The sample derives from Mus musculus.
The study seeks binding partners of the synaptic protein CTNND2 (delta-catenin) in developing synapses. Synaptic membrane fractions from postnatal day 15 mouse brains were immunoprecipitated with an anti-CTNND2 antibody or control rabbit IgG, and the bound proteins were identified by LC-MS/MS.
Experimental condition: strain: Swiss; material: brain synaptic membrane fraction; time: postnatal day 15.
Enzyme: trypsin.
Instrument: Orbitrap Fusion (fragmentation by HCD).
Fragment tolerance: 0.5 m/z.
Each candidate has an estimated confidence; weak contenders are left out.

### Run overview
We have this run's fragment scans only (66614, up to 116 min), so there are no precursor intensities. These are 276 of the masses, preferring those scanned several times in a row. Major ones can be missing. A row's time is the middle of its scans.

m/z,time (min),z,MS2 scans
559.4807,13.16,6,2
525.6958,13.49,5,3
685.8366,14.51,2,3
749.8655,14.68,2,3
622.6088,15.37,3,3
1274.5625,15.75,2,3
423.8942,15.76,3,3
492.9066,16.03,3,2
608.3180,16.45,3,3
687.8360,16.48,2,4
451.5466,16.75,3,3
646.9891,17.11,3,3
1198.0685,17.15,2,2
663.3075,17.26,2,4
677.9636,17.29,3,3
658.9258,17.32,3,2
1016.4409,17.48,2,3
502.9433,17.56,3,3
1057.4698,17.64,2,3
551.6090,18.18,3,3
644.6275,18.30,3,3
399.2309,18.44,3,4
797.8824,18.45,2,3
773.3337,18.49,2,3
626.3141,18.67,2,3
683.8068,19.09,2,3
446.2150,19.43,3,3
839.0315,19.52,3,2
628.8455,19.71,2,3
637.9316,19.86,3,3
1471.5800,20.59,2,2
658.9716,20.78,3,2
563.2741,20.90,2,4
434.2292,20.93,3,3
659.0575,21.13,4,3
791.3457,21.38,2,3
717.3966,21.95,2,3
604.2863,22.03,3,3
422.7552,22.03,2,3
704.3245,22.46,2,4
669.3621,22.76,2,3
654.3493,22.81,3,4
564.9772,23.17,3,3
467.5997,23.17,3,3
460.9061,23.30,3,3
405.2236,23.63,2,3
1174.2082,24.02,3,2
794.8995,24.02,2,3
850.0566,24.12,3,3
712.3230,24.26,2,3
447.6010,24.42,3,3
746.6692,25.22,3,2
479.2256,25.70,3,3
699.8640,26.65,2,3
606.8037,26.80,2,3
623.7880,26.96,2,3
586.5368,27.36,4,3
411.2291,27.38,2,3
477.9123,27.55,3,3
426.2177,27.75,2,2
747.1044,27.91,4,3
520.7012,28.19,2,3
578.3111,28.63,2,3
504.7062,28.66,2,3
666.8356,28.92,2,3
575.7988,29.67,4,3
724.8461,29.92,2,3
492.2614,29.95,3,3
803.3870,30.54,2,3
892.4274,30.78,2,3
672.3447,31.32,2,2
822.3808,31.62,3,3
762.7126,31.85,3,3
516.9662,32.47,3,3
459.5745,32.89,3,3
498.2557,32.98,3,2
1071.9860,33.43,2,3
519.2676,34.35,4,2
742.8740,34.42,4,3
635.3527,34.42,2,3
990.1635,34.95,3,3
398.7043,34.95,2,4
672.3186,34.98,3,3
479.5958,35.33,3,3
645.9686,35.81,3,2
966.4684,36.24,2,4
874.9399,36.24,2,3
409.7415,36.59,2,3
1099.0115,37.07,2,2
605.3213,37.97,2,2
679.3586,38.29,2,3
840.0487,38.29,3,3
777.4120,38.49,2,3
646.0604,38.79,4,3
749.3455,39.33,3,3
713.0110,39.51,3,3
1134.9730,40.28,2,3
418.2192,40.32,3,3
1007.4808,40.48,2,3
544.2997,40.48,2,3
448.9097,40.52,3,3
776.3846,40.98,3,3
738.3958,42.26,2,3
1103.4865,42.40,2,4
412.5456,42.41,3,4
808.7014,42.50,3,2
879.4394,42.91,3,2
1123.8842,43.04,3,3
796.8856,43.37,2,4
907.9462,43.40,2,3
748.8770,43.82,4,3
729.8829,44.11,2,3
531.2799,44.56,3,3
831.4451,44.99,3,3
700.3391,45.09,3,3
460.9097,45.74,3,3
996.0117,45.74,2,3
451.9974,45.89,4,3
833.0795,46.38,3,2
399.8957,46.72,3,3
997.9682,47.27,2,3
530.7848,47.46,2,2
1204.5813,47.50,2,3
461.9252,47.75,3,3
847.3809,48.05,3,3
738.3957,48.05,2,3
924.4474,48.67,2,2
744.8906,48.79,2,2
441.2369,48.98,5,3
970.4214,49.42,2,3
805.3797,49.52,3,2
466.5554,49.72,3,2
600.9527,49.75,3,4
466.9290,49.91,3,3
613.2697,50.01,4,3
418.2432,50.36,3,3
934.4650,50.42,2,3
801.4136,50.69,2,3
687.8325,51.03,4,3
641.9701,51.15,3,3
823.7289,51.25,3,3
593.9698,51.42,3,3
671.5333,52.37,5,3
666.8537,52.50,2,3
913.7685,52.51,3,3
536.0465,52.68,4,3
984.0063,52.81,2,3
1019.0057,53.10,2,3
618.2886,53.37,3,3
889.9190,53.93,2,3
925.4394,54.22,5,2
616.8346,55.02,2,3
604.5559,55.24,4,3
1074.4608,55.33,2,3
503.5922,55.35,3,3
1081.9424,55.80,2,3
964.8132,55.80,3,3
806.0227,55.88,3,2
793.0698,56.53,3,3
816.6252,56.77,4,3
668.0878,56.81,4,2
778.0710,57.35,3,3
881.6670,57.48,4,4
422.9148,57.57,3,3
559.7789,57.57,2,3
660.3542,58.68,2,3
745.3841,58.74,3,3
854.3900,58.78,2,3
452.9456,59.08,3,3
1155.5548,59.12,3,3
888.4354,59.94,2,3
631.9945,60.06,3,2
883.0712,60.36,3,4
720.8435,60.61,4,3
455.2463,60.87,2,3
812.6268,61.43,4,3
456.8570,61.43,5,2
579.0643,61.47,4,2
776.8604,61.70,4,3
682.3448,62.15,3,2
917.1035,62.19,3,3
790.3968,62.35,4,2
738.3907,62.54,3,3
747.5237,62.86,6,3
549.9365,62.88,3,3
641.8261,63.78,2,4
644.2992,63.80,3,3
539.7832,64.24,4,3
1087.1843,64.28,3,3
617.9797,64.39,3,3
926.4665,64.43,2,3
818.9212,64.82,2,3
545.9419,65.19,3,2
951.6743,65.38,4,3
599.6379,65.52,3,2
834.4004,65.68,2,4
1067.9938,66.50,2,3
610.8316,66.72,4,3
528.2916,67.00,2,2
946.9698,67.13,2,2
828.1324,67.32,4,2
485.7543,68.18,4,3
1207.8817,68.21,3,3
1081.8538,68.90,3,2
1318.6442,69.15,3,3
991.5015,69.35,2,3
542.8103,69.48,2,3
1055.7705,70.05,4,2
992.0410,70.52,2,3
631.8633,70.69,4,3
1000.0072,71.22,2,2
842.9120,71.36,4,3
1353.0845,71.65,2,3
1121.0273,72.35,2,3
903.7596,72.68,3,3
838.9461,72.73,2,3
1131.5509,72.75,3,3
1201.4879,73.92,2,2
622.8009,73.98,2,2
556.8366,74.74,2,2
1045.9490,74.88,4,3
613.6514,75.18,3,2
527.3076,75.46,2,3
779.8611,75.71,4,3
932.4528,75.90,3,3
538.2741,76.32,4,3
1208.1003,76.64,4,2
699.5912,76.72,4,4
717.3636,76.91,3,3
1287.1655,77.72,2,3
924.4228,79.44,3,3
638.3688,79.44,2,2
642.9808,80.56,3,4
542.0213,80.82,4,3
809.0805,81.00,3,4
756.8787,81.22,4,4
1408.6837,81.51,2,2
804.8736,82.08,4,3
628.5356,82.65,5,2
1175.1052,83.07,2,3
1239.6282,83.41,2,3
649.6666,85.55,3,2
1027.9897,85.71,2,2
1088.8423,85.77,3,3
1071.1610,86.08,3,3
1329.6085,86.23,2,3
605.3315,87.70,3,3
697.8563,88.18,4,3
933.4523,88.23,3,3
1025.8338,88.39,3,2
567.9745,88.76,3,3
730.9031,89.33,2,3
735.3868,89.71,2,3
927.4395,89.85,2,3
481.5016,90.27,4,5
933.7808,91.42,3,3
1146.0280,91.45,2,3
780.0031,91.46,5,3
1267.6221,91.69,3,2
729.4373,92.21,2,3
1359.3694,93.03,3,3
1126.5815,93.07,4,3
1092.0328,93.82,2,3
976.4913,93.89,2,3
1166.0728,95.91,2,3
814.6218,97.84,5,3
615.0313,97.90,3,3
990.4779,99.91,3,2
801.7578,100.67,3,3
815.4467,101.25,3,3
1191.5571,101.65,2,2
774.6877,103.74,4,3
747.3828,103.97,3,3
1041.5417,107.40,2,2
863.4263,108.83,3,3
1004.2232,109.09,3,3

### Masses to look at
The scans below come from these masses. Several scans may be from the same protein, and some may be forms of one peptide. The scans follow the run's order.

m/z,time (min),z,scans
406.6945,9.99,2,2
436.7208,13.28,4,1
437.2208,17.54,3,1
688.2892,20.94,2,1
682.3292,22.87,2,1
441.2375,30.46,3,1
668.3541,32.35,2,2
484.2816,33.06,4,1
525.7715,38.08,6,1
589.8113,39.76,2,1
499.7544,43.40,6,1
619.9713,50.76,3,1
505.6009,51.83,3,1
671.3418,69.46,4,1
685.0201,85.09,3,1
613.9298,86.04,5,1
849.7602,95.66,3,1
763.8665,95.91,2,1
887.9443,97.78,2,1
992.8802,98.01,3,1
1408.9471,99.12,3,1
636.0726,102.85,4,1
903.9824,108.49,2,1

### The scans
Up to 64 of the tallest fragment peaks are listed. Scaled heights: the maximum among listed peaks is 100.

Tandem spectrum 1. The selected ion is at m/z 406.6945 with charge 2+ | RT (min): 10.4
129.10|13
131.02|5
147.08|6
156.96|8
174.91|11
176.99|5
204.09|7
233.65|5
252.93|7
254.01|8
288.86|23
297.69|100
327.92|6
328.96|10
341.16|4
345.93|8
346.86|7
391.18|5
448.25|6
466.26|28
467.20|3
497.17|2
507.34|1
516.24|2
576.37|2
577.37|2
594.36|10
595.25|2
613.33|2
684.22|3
Fragment assignments:
* 147.08 = y1 +K
* 204.09 = y2 +G
* 341.16 = y3 +H
* 594.36 = y5 +PR
* 297.69 = y5++
* 129.10 = y1-H2O
* 577.37 = y5-NH3
* 595.25 = y5 13C
Peptide call: CDPRHGK (very strong, 99%)

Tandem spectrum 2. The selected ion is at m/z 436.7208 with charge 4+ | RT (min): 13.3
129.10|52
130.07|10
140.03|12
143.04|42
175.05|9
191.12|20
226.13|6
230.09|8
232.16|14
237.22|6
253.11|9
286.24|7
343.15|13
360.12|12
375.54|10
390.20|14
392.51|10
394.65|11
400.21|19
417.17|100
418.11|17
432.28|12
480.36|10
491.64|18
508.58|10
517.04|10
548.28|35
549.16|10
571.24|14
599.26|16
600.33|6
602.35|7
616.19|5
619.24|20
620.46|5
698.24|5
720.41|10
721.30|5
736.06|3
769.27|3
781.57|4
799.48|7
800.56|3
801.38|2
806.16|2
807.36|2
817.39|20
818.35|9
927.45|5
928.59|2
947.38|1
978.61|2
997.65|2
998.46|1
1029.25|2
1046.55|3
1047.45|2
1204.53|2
Fragment assignments:
* 175.05 = y1 +R
* 232.16 = y2 +G
* 360.12 = y3 +Q
* 417.17 = y4 +G
* 548.28 = y5 +M
* 619.24 = y6 +A
* 720.41 = y7 +T
* 817.39 = y8 +P
* 1046.55 = y10 +TK
* 599.26 = b5
* 698.24 = b6 +V
* 927.45 = b8 +TK
* 343.15 = y3-NH3
* 602.35 = y6-NH3
* 191.12 = a2
* 571.24 = a5
* 432.28 = parent-H2O++++
* 418.11 = y4 13C
* 549.16 = y5 13C
* 600.33 = b5 13C
* 721.30 = y7 13C
* 818.35 = y8 13C
* 928.59 = b8 13C
* 1047.45 = y10 13C
Peptide call: SMKDHVTKPTAMGQGR (very strong, 99%)

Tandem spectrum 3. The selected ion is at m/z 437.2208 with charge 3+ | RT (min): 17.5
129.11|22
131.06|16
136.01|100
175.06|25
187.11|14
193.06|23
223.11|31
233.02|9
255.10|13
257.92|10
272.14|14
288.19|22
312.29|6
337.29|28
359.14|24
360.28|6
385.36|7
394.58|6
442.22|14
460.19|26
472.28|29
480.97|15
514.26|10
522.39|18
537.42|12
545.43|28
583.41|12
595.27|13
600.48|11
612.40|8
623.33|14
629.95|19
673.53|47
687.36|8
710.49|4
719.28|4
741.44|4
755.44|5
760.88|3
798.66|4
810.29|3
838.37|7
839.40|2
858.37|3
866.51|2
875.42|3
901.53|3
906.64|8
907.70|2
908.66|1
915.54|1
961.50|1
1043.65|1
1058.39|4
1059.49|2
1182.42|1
Fragment assignments:
* 175.06 = y1 +R
* 472.28 = y4 +LSP
* 687.36 = y6 +SQ
* 460.19 = b4
* 623.33 = b5 +Y
* 312.29 = b5++
* 838.37 = b7 +SQ
* 442.22 = b4-H2O
* 129.11 = a1
* 255.10 = b2-NH3 or y2-NH3
* 272.14 = y2 or b2
* 359.14 = y3 or b3
* 136.01 = imm. Y
* 839.40 = b7 13C
Peptide call: RDSTYSQLSPR (very strong, 98%)

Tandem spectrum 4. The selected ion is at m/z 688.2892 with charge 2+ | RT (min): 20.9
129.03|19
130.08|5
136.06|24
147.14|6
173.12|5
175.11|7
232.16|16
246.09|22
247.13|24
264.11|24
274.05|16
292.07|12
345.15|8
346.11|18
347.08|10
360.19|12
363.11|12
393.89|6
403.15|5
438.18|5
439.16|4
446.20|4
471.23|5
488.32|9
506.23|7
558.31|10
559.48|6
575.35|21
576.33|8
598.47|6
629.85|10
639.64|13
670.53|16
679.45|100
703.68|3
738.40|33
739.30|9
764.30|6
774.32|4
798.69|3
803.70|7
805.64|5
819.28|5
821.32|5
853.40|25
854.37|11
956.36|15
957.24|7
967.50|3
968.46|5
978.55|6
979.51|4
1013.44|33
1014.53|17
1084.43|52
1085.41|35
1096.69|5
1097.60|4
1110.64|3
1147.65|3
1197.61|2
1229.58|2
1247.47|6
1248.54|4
Fragment assignments:
* 175.11 = y1 +R
* 232.16 = y2 +G
* 360.19 = y3 +Q
* 488.32 = y4 +Q
* 575.35 = y5 +S
* 738.40 = y6 +Y
* 853.40 = y7 +D
* 956.36 = y8 +C
* 1013.44 = y9 +G
* 1084.43 = y10 +A
* 1247.47 = y11 +Y
* 292.07 = b2 +QY
* 363.11 = b3 +A
* 471.23 = y4-NH3
* 558.31 = y5-NH3
* 1229.58 = y11-H2O
* 274.05 = b2-H2O
* 345.15 = b3-H2O
* 346.11 = b3-NH3
* 403.15 = b4-NH3
* 506.23 = b5-NH3
* 264.11 = a2
* 679.45 = parent-H2O++
* 136.06 = imm. Y
* 576.33 = y5 13C
* 739.30 = y6 13C
* 854.37 = y7 13C
* 957.24 = y8 13C
* 1014.53 = y9 13C
* 1085.41 = y10 13C
* 1248.54 = y11 13C
Peptide call: QYAGCDYSQQGR (very strong, 99%)

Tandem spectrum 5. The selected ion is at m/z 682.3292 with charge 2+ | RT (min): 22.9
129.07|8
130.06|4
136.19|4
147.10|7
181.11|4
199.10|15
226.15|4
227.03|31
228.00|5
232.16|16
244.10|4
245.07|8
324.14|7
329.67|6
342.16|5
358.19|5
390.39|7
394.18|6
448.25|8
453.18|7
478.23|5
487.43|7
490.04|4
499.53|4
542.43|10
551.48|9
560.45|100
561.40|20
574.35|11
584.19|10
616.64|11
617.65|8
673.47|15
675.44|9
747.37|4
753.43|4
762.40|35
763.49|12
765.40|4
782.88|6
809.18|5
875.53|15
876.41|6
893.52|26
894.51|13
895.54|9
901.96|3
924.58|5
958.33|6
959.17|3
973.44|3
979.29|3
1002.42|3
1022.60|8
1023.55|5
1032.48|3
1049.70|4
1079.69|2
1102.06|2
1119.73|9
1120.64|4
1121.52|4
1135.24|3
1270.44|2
Fragment assignments:
* 147.10 = y1 +K
* 390.39 = y3 +SR
* 574.35 = y5 +AL
* 675.44 = y6 +T
* 762.40 = y7 +S
* 893.52 = y8 +M
* 1022.60 = y9 +E
* 1119.73 = y10 +P
* 560.45 = y10++
* 245.07 = b2 +ED
* 342.16 = b3 +P
* 129.07 = y1-H2O
* 875.53 = y8-H2O
* 551.48 = y10-H2O++
* 227.03 = b2-H2O
* 324.14 = b3-H2O
* 453.18 = b4-H2O
* 584.19 = b5-H2O
* 673.47 = parent-H2O++
* 763.49 = y7 13C
* 894.51 = y8 13C
* 1023.55 = y9 13C
* 1120.64 = y10 13C
Peptide call: EDPEMSTALSRK (very strong, 99%)

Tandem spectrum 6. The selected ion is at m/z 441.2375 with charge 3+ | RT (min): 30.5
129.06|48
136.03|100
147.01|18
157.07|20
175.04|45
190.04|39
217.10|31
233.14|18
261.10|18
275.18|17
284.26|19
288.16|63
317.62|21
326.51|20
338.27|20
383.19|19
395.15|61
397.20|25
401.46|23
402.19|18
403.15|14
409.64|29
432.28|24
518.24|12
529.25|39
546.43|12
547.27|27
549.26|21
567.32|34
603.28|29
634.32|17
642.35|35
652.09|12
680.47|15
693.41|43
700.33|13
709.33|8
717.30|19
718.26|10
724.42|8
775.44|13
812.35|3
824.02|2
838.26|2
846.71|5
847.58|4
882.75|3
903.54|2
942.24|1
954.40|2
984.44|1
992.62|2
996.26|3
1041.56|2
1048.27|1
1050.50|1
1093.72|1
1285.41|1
Fragment assignments:
* 175.04 = y1 +R
* 288.16 = y2 +L
* 529.25 = y4 +KL
* 567.32 = y9++
* 190.04 = b1 +[+42.0106]-M[+15.9949]
* 397.20 = b6++
* 157.07 = y1-H2O
* 383.19 = y3-H2O
* 518.24 = b4 or b8++
Peptide call: [+42.0106]-M[+15.9949]SQLQM[+15.9949]KLLR (weak, 55%)

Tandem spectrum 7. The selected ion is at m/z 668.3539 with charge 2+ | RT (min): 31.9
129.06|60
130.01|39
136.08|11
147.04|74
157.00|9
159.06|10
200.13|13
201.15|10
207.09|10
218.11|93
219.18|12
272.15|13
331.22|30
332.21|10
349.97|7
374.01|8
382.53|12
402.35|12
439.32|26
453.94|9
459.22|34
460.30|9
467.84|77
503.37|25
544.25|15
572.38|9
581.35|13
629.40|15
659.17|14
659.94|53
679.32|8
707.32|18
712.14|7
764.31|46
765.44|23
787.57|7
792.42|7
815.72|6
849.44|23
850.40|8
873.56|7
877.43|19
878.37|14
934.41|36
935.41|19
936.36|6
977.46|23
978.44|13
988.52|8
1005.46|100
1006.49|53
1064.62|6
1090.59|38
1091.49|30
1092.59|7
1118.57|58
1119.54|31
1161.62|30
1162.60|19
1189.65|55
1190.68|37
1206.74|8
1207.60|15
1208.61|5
Fragment assignments:
* 147.04 = y1 +K
* 218.11 = y2 +A
* 331.22 = y3 +L
* 402.35 = y4 +A
* 459.22 = y5 +G
* 572.38 = y6 +I
* 629.40 = y7 +G
* 792.42 = y8 +Y
* 977.46 = y10 +NA
* 1064.62 = y11 +S
* 272.15 = b2 +RN[+0.9840]
* 544.25 = b5 +SNA
* 707.32 = b6 +Y
* 764.31 = b7 +G
* 877.43 = b8 +I
* 439.32 = b8++
* 934.41 = b9 +G
* 467.84 = b9++
* 1005.46 = b10 +A
* 503.37 = b10++
* 1118.57 = b11 +L
* 1189.65 = b12 +A
* 200.13 = y2-H2O
* 581.35 = y12-H2O++
* 988.52 = b10-NH3
* 129.06 = a1
* 679.32 = a6
* 849.44 = a8
* 1161.62 = y12-H2O or a12
* 659.17 = parent-H2O++
* 136.08 = imm. Y
* 460.30 = y5 13C
* 765.44 = b7 13C
* 935.41 = b9 13C
* 978.44 = y10 13C
* 1006.49 = b10 13C
* 1119.54 = b11 13C
* 1190.68 = b12 13C
Peptide call: RN[+0.9840]SNAYGIGALAK (strong, 95%)

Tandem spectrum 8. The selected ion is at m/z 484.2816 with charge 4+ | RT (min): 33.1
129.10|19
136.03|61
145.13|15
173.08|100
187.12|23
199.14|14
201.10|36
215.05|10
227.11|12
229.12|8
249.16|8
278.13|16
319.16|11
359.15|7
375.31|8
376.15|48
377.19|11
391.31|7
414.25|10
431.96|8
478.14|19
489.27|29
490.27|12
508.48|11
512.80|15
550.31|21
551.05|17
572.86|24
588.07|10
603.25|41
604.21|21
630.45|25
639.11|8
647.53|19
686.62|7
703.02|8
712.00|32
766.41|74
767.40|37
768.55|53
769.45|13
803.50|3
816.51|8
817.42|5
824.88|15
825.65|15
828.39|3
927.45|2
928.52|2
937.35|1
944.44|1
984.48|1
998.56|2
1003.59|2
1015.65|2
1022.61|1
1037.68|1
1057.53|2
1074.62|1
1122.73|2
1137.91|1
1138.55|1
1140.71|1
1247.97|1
Fragment assignments:
* 414.25 = y4
* 928.52 = y8
* 1057.53 = y9 +E
* 647.53 = y11++ +HV
* 431.96 = y11+++
* 712.00 = y12++ +E
* 768.55 = y13++ +L
* 512.80 = y13+++
* 824.88 = y14++ +L
* 588.07 = y15+++ +L
* 173.08 = b2 +AT
* 129.10 = y1-H2O
* 703.02 = y12-H2O++
* 572.86 = b10-H2O++
* 145.13 = a2
Peptide call: ATLLLEHVERKETPGLK (very strong, 98%)

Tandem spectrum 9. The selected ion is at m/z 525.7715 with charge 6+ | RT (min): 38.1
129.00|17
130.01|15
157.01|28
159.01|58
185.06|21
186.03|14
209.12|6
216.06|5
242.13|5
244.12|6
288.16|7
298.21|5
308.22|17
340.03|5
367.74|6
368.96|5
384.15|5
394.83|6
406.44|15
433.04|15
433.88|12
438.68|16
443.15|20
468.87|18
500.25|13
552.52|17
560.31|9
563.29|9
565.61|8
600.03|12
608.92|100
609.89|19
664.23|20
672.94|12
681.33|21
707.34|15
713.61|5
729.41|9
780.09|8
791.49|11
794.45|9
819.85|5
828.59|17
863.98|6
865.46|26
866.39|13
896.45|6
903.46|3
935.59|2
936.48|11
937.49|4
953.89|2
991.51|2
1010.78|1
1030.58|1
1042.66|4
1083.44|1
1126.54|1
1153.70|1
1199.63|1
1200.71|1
Fragment assignments:
* 384.15 = y6++
* 991.51 = y8 +HS
* 560.31 = y9++ +Q
* 608.92 = y10++ +P
* 672.94 = y11++ +Q
* 729.41 = y12++ +I
* 780.09 = y13++ +T
* 828.59 = y14++ +P
* 863.98 = y15++ +A
* 308.22 = b3 +VAH
* 552.52 = b5 +MI
* 681.33 = b6 +E
* 903.46 = b16++
* 159.01 = imm. W
Peptide call: VAHMIEWQGWGKAPTIQPQHSHEAVRR (very strong, 99%)

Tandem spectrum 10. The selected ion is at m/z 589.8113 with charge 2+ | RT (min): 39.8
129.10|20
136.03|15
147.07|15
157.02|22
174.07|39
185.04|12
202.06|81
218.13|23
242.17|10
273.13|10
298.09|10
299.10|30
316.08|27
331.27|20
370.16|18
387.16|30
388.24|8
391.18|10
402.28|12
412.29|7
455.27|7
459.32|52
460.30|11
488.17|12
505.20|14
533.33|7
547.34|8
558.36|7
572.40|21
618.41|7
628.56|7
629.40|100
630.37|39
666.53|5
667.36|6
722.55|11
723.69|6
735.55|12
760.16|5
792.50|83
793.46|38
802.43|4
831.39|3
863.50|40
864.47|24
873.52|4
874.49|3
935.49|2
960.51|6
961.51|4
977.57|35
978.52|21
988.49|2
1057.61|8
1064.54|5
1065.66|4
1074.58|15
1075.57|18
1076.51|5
Compared with scan 7, the neutral mass is about 157.09 Da lighter. Shared peaks include that scan's y3, y4, y5, y6, y7, y8, y10 and y11. Moved by the same mass: that scan's b5 to 387.16 (b4 here), b11 to 961.51 (b10 here).
Fragment assignments:
* 147.07 = y1 +K
* 218.13 = y2 +A
* 331.27 = y3 +L
* 402.28 = y4 +A
* 459.32 = y5 +G
* 572.40 = y6 +I
* 629.40 = y7 +G
* 792.50 = y8 +Y
* 863.50 = y9 +A
* 977.57 = y10 +N
* 1064.54 = y11 +S
* 202.06 = b2 +NS
* 316.08 = b3 +N
* 387.16 = b4 +A
* 961.51 = b10
* 129.10 = y1-H2O
* 960.51 = y10-NH3
* 185.04 = b2-NH3
* 298.09 = b3-H2O
* 299.10 = b3-NH3
* 370.16 = b4-NH3
* 831.39 = b9-NH3
* 174.07 = a2
* 136.03 = imm. Y
* 388.24 = b4 13C
* 460.30 = y5 13C
* 630.37 = y7 13C
* 793.46 = y8 13C
* 864.47 = y9 13C
* 978.52 = y10 13C
* 1065.66 = y11 13C
Peptide call: NSNAYGIGALAK (very strong, 99%)

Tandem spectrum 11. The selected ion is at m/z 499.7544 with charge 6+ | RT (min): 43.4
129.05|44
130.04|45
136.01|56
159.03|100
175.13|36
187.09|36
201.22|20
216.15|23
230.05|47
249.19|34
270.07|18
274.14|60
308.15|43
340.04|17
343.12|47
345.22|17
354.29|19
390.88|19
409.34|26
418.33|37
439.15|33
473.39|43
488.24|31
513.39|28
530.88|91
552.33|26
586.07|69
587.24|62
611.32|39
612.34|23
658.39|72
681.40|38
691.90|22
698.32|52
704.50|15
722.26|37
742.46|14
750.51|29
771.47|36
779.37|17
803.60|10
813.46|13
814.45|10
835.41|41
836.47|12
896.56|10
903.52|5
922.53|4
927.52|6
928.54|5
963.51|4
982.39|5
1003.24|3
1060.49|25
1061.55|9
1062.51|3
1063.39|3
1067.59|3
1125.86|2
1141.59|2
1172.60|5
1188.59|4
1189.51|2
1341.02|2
Compared with scan 9, this peptide measures about 156.10 Da lighter. Recurring here: that scan's b3, b5, b6 and b16++. Shifted by that mass, divided by the ion's charge: scan 9's y8 to 835.41 (y7 here), y10++ to 530.88 (y9++ here), y14++ to 750.51 (y13++ here).
Fragment assignments:
* 175.13 = y1 +R
* 274.14 = y2 +V
* 345.22 = y3 +A
* 611.32 = y5 +HE
* 698.32 = y6 +S
* 835.41 = y7 +H
* 418.33 = y7++
* 963.51 = y8 +Q
* 1060.49 = y9 +P
* 530.88 = y9++
* 1188.59 = y10 +Q
* 750.51 = y13++ +PTI
* 586.07 = y16+++ +GKA
* 308.15 = b3 +VAH
* 439.15 = b4 +M
* 552.33 = b5 +I
* 681.40 = b6 +E
* 903.52 = b16++
* 159.03 = imm. W
* 836.47 = y7 13C
* 1061.55 = y9 13C
* 1189.51 = y10 13C
Peptide call: VAHMIEWQGWGKAPTIQPQHSHEAVR (very strong, 99%)

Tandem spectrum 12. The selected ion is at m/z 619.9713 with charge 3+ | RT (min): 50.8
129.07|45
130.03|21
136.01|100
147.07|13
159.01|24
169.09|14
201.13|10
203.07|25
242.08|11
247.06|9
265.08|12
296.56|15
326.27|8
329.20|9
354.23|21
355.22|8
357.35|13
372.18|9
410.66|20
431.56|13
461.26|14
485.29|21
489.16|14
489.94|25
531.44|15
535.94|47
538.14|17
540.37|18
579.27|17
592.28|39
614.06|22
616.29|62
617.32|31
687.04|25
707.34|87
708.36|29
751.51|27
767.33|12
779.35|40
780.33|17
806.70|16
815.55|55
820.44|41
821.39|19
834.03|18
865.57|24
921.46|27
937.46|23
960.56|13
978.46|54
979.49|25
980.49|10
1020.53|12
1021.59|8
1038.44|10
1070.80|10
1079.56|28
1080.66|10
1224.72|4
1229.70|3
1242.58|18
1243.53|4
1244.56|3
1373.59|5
Fragment assignments:
* 147.07 = y1 +K
* 489.16 = y3 +WR
* 592.28 = y4 +C
* 707.34 = y5 +D
* 820.44 = y6 +L
* 921.46 = y7 +T
* 978.46 = y8 +G
* 489.94 = y8++
* 1079.56 = y9 +T
* 540.37 = y9++
* 1242.58 = y10 +Y
* 1373.59 = y11 +M
* 865.57 = y15++
* 372.18 = b4
* 485.29 = b5 +I
* 616.29 = b6 +M
* 779.35 = b7 +Y
* 937.46 = b9 +TG
* 1038.44 = b10 +T
* 531.44 = y9-H2O++
* 1224.72 = y10-H2O
* 169.09 = b2-NH3
* 1020.53 = b10-H2O
* 129.07 = y1-H2O or b3++
* 354.23 = y5++ or b4-H2O
* 614.06 = parent-H2O+++
* 136.01 = imm. Y
* 159.01 = imm. W
* 617.32 = b6 13C
* 708.36 = y5 13C
* 780.33 = b7 13C
* 821.39 = y6 13C
* 979.49 = y8 13C
* 1021.59 = b10-H2O 13C
* 1080.66 = y9 13C
* 1243.53 = y10 13C
Peptide call: KGADIMYTGTLDCWRK (very strong, 99%)

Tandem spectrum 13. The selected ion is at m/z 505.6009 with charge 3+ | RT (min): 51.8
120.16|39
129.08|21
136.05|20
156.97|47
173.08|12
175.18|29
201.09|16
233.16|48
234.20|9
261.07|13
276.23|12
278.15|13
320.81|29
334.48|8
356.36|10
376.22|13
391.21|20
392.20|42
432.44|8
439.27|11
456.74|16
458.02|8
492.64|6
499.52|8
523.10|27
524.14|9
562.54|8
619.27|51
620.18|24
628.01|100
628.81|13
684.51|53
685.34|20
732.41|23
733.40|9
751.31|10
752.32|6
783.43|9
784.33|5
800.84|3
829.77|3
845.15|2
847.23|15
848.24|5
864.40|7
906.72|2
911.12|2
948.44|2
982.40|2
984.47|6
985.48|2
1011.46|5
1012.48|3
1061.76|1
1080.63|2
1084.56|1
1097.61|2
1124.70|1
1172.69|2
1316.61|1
Fragment assignments:
* 175.18 = y1 +R
* 278.15 = y2 +C
* 391.21 = y3 +I
* 619.27 = y5 +DL
* 732.41 = y6 +L
* 847.23 = y7 +D
* 984.47 = y8 +H
* 492.64 = y8++
* 628.01 = y10++ +NR
* 684.51 = y11++ +L
* 456.74 = y11+++
* 783.43 = b6
* 392.20 = b6++
* 1011.46 = b8 +LD
* 1124.70 = b9 +L
* 156.97 = y1-H2O
* 233.16 = a2
* 261.07 = b2 or y2-NH3
* 120.16 = imm. F
* 620.18 = y5 13C
* 733.40 = y6 13C
* 784.33 = b6 13C
* 848.24 = y7 13C
* 985.48 = y8 13C
* 1012.48 = b8 13C
Peptide call: FLNRHDLDLICR (very strong, 99%)

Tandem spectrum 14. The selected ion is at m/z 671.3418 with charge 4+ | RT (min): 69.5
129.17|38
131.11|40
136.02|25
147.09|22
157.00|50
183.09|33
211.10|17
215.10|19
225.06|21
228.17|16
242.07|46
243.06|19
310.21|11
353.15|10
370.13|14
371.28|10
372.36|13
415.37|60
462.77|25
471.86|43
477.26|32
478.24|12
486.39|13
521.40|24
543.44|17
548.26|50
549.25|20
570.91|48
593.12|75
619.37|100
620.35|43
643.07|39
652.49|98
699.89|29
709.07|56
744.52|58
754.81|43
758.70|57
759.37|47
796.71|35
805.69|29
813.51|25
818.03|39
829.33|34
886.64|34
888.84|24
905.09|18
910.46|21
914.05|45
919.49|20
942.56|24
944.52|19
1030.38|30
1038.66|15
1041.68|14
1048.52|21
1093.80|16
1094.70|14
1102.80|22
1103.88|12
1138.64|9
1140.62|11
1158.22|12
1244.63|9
Fragment assignments:
* 942.56 = y8
* 471.86 = y8++
* 1041.68 = y9 +V
* 521.40 = y9++
* 1140.62 = y10 +V
* 570.91 = y10++
* 652.49 = y11++ +Y
* 709.07 = y12++ +L
* 744.52 = y13++ +A
* 818.03 = y14++ +F
* 919.49 = b8
* 1048.52 = b9 +E
* 699.89 = y12-H2O++
* 1138.64 = y20-H2O++
* 136.02 = imm. Y
Peptide call: FKIENSAEEFALYVVHTSGEKQR (strong, 90%)

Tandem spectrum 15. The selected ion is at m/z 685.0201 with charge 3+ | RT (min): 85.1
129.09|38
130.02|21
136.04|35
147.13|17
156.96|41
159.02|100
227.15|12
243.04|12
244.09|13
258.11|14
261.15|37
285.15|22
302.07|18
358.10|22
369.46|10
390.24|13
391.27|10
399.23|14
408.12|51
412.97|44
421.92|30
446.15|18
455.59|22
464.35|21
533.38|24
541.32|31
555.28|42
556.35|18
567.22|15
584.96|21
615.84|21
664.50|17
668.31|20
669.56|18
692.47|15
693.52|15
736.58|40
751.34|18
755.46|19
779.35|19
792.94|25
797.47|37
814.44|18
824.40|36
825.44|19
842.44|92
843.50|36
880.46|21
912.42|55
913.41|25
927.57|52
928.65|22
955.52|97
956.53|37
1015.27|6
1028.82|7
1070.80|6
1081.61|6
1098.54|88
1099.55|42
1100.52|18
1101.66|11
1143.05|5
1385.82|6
Fragment assignments:
* 147.13 = y1 +K
* 261.15 = y2 +N
* 408.12 = y3 +F
* 555.28 = y4 +F
* 668.31 = y5 +L
* 797.47 = y6 +E
* 399.23 = y6++
* 912.42 = y7 +D
* 1098.54 = y8 +W
* 258.11 = b3 +SGI
* 755.46 = b7
* 842.44 = b8 +S
* 421.92 = b8++
* 1385.82 = b12
* 693.52 = b12++
* 129.09 = y1-H2O
* 243.04 = y2-H2O
* 244.09 = y2-NH3
* 390.24 = y3-H2O
* 779.35 = y6-H2O
* 1081.61 = y8-NH3
* 824.40 = b8-H2O
* 814.44 = b14-H2O++ or a8
* 159.02 = imm. W
* 556.35 = y4 13C
* 825.44 = b8-H2O 13C
* 843.50 = b8 13C
* 913.41 = y7 13C
* 1099.55 = y8 13C
Peptide call: SGIIRNNSIWDELFFNK (very strong, 99%)

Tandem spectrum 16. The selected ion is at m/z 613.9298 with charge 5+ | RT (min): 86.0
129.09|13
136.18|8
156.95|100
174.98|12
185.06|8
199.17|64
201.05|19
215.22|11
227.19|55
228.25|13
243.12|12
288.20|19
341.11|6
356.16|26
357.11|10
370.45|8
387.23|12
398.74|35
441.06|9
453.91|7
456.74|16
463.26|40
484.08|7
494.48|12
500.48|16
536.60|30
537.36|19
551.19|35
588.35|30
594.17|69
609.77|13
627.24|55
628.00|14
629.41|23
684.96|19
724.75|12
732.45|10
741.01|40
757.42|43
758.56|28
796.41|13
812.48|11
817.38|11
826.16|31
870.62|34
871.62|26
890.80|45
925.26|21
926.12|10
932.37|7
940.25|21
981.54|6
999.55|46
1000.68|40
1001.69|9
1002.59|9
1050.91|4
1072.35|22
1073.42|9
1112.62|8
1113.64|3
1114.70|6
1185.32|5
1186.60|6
Fragment assignments:
* 174.98 = y1 +R
* 288.20 = y2 +I
* 741.01 = y12++
* 494.48 = y12+++
* 826.16 = y14++ +GL
* 551.19 = y14+++
* 890.80 = y15++ +E
* 594.17 = y15+++
* 940.25 = y16++ +V
* 341.11 = b5++
* 796.41 = b6 +D
* 398.74 = b6++
* 925.26 = b7 +E
* 463.26 = b7++
* 1072.35 = b8 +F
* 536.60 = b8++
* 1185.32 = b9 +I
* 627.24 = y16+++ or y10++
* 926.12 = b7 13C
* 1073.42 = b8 13C
Peptide call: HREEEDEFIVEGLLNISWGLRRPIR picked at isotope +2 (very strong, 98%)

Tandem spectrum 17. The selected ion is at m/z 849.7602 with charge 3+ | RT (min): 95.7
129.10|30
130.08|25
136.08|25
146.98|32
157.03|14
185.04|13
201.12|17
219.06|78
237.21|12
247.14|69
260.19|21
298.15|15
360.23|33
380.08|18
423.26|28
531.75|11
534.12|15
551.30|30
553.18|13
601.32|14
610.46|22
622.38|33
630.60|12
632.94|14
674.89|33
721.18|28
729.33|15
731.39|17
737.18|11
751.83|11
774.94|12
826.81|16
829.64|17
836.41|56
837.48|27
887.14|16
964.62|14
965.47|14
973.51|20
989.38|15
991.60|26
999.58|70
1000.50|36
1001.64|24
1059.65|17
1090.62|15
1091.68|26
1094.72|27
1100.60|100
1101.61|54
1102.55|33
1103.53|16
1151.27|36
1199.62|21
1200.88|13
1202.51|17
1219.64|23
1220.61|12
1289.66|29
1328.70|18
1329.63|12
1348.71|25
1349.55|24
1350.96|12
Fragment assignments:
* 146.98 = y1 +K
* 260.19 = y2 +I
* 423.26 = y3 +Y
* 551.30 = y4 +Q
* 622.38 = y5 +A
* 836.41 = y7 +DV
* 999.58 = y8 +Y
* 1100.60 = y9 +T
* 1199.62 = y10 +V
* 1328.70 = y11 +E
* 729.33 = y12++ +E
* 964.62 = y16++
* 1094.72 = y18++ +ME
* 1151.27 = y19++ +L
* 247.14 = b2 +VF
* 360.23 = b3 +L
* 991.60 = b8
* 1090.62 = b9 +V
* 1219.64 = b10 +E
* 610.46 = b10++
* 1348.71 = b11 +E
* 674.89 = b11++
* 774.94 = b13++ +VT
* 129.10 = y1-H2O
* 731.39 = b6-NH3
* 973.51 = b8-H2O
* 601.32 = b10-H2O++
* 219.06 = a2
* 136.08 = imm. Y
* 837.48 = y7 13C
* 1000.50 = y8 13C
* 1101.61 = y9 13C
* 1220.61 = b10 13C
* 1329.63 = y11 13C
* 1349.55 = b11 13C
Peptide call: VFLMEKDQVEEVTYDVAQYIK (very strong, 99%)

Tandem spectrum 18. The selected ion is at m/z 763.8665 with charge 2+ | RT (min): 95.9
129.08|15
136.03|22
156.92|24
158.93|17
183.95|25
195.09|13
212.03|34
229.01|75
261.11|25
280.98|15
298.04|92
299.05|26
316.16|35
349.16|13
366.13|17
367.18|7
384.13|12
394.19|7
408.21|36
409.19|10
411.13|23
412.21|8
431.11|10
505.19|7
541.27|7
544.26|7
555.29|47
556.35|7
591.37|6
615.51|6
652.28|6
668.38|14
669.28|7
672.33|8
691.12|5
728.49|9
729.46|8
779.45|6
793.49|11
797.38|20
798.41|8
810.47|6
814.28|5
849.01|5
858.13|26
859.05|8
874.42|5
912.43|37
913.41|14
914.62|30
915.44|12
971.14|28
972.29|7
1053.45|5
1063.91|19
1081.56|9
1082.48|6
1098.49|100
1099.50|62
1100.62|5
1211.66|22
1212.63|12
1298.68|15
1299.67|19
Relative to scan 15, this peptide measures about 526.32 Da lighter. Recurring here: scan 15's y2, y3, y4, y5, y6, y7 and y8. Shifted by that mass: scan 15's b7 to 229.01 (b2 here), b8 to 316.16 (b3 here).
Fragment assignments:
* 261.11 = y2 +NK
* 408.21 = y3 +F
* 555.29 = y4 +F
* 668.38 = y5 +L
* 797.38 = y6 +E
* 912.43 = y7 +D
* 1098.49 = y8 +W
* 1211.66 = y9 +I
* 1298.68 = y10 +S
* 229.01 = b2 +NN
* 316.16 = b3 +S
* 129.08 = y1-H2O
* 779.45 = y6-H2O
* 1081.56 = y8-NH3
* 212.03 = b2-NH3
* 298.04 = b3-H2O
* 411.13 = b4-H2O
* 158.93 = imm. W
* 409.19 = y3 13C
* 556.35 = y4 13C
* 669.28 = y5 13C
* 798.41 = y6 13C
* 913.41 = y7 13C
* 1082.48 = y8-NH3 13C
* 1099.50 = y8 13C
* 1212.63 = y9 13C
Peptide call: NNSIWDELFFNK (very strong, 99%)

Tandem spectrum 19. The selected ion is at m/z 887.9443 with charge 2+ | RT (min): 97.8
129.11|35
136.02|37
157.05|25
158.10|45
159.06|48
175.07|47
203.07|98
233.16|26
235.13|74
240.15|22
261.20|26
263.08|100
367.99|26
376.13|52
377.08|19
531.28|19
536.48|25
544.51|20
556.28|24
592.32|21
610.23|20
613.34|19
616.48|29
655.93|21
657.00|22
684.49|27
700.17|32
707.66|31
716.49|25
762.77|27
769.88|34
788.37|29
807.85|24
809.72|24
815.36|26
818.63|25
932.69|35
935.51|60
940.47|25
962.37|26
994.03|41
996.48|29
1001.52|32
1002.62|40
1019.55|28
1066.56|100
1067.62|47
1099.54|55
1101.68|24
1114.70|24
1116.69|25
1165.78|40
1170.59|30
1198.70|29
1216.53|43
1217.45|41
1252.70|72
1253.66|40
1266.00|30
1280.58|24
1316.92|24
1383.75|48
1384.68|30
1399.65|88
Fragment assignments:
* 531.28 = y4
* 788.37 = y6 +EQ
* 935.51 = y7 +F
* 1066.56 = y8 +M
* 1165.78 = y9 +V
* 1252.70 = y10 +S
* 1399.65 = y11 +F
* 263.08 = b2 +DF
* 376.13 = b3 +L
* 610.23 = b5 +FS
* 129.11 = y1-H2O
* 592.32 = b5-H2O
* 235.13 = a2
* 1067.62 = y8 13C
* 1253.66 = y10 13C
Peptide call: DFLFSVMFEQVERK (very strong, 99%)

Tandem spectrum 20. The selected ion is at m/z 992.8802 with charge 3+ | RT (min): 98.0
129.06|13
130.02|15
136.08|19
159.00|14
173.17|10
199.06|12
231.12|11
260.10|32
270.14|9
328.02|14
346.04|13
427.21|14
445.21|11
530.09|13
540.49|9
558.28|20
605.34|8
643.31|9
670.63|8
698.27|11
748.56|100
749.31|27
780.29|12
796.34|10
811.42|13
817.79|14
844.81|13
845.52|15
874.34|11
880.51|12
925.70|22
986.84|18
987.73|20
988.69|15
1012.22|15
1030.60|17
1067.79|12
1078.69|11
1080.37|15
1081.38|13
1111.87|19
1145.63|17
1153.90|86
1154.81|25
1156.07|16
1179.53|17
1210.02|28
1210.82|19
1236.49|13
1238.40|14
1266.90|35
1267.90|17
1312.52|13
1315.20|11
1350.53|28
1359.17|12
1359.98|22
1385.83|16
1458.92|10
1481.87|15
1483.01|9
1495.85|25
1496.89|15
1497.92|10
Fragment assignments:
* 260.10 = y2 +LK
* 1495.85 = y13
* 748.56 = y13++
* 925.70 = y16++ +KLI
* 1153.90 = y21++
* 1266.90 = y23++ +LI
* 346.04 = b3 +ESE
* 445.21 = b4 +V
* 558.28 = b5 +L
* 1481.87 = b14
* 1359.17 = b25++
* 129.06 = y1-H2O
* 130.02 = y1-NH3
* 199.06 = b2-H2O
* 427.21 = b4-H2O
* 1483.01 = b14 13C
* 1496.89 = y13 13C
Peptide call: ESEVLIGNLGDKLIPPQDILRDVSDLK (strong, 90%)

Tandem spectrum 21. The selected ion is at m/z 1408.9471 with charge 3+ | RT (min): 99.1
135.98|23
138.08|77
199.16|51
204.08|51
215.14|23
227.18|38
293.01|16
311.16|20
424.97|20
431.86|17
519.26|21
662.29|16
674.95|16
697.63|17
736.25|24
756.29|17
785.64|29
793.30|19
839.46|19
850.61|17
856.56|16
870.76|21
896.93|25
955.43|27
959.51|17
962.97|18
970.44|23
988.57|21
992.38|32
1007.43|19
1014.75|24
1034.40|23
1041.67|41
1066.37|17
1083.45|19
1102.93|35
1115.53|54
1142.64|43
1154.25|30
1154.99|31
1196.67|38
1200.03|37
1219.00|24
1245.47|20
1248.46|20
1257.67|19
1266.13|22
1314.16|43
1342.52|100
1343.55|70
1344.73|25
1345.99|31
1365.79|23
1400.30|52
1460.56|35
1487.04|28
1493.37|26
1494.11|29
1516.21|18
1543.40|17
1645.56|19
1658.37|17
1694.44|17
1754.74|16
Fragment assignments:
* 662.29 = y6
* 793.30 = y7 +M
* 1257.67 = y11
* 992.38 = y17++
* 1041.67 = y18++ +V
* 1142.64 = y20++ +SD
* 1200.03 = y21++ +D
* 1314.16 = y23++ +PM
* 1342.52 = y24++ +G
* 1400.30 = y25++ +D
* 1493.37 = y26++ +W
* 227.18 = b2 +LL
* 519.26 = b4 +YE
* 1083.45 = b9
* 1014.75 = b18++
* 1066.37 = b9-NH3
* 199.16 = a2
* 135.98 = imm. Y
Peptide call: LLYESSQDFGVWDGPMDSDVWDSHISYETAMNSTGQR picked at isotope +1 (strong, 90%)

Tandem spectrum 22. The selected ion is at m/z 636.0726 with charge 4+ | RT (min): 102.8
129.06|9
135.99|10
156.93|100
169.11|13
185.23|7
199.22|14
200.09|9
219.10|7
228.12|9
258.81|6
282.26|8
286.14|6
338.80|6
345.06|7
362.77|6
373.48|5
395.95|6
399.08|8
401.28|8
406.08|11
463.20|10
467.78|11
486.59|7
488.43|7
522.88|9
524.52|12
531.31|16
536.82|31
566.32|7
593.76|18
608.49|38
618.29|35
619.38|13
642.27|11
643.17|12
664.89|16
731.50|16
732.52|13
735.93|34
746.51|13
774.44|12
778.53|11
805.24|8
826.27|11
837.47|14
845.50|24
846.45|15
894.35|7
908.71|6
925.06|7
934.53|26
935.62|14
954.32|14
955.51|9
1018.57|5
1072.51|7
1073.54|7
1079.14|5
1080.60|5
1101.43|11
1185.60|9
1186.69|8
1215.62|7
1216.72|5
Fragment assignments:
* 345.06 = y3 +GLR
* 531.31 = y4 +W
* 618.29 = y5 +S
* 731.50 = y6 +I
* 845.50 = y7 +N
* 463.20 = b7++
* 1072.51 = b8 +F
* 536.82 = b8++
* 1185.60 = b9 +I
* 643.17 = b10++ +V
* 642.27 = b16+++
* 156.93 = y1-H2O
* 619.38 = y5 13C
* 846.45 = y7 13C
Peptide call: HREEEDEFIVEGLLNISWGLR (very strong, 99%)

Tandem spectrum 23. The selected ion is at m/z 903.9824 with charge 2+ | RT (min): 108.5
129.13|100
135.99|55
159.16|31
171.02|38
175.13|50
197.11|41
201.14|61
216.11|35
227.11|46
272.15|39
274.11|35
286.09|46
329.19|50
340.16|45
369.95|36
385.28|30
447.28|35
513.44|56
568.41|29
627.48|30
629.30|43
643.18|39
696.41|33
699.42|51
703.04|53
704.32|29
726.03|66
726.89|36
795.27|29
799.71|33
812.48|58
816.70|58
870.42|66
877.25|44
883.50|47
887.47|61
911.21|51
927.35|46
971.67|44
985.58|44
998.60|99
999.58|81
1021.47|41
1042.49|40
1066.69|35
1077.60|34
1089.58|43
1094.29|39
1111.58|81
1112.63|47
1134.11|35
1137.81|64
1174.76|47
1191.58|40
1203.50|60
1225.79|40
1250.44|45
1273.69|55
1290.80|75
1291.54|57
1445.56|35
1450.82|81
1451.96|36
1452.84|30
Fragment assignments:
* 175.13 = y1 +R
* 272.15 = y2 +P
* 385.28 = y3 +L
* 513.44 = y4 +Q
* 699.42 = y6 +AD
* 812.48 = y7 +L
* 883.50 = y8 +A
* 998.60 = y9 +D
* 1111.58 = y10 +L
* 1450.82 = y13 +PEL
* 726.03 = y13++
* 286.09 = b3 +LDG
* 696.41 = b7
* 201.14 = a2
* 1112.63 = y10 13C
* 1451.96 = y13 13C
Peptide call: LDGAPELLDALADQLPR (very strong, 99%)

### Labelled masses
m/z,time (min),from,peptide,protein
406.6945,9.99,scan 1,CDPRHGK,Tuba1b (or a close relative)
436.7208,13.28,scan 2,SMKDHVTKPTAMGQGR,Fam131b
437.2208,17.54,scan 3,RDSTYSQLSPR,Elfn2
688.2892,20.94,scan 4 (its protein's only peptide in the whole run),QYAGCDYSQQGR,Yipf5 (rests on one peptide)
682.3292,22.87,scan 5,EDPEMSTALSRK,Fam131b
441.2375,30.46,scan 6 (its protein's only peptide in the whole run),[+42.0106]-M[+15.9949]SQLQM[+15.9949]KLLR (uncertain),"Ddx18, if the peptide is right (rests on one peptide)"
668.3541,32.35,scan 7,RN[+0.9840]SNAYGIGALAK,Fam131b
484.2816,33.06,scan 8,ATLLLEHVERKETPGLK,Acsl6
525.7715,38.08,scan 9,VAHMIEWQGWGKAPTIQPQHSHEAVRR,Fam131b
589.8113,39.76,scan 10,NSNAYGIGALAK,Fam131b
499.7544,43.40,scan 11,VAHMIEWQGWGKAPTIQPQHSHEAVR,Fam131b
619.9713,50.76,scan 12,KGADIMYTGTLDCWRK,Slc25a4
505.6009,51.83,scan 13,FLNRHDLDLICR,Ppp1cb
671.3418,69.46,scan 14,FKIENSAEEFALYVVHTSGEKQR,Rassf2
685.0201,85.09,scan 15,SGIIRNNSIWDELFFNK,Acsl6
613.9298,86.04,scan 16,HREEEDEFIVEGLLNISWGLRRPIR picked at isotope +2,Rassf2
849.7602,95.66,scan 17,VFLMEKDQVEEVTYDVAQYIK,Rassf2
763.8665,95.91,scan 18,NNSIWDELFFNK,Acsl6
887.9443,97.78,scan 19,DFLFSVMFEQVERK,Micu2
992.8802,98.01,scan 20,ESEVLIGNLGDKLIPPQDILRDVSDLK,Exoc4
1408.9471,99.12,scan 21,LLYESSQDFGVWDGPMDSDVWDSHISYETAMNSTGQR picked at isotope +1,Prune2
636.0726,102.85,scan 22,HREEEDEFIVEGLLNISWGLR,Rassf2
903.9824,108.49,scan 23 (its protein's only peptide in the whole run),LDGAPELLDALADQLPR,Fibcd1 (rests on one peptide)

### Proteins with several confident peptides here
- Scans 2, 5, 7, 9, 10 and 11: 6 peptides of Protein FAM131B (Fam131b, Q3TY60). These scans cover residues 45-57, 66-108 and 300-311 of its 332 residues.
- Scans 8, 15 and 18: 3 peptides of Long-chain-fatty-acid--CoA ligase 6 (Acsl6, Q91WC3). These scans cover residues 206-222 and 403-419 of its 697 residues.
- Scans 14, 16, 17 and 22: 4 peptides of Ras association domain-containing protein 2 (Rassf2, Q8BMS9). These scans cover residues 43-67, 212-234 and 257-277 of its 326 residues.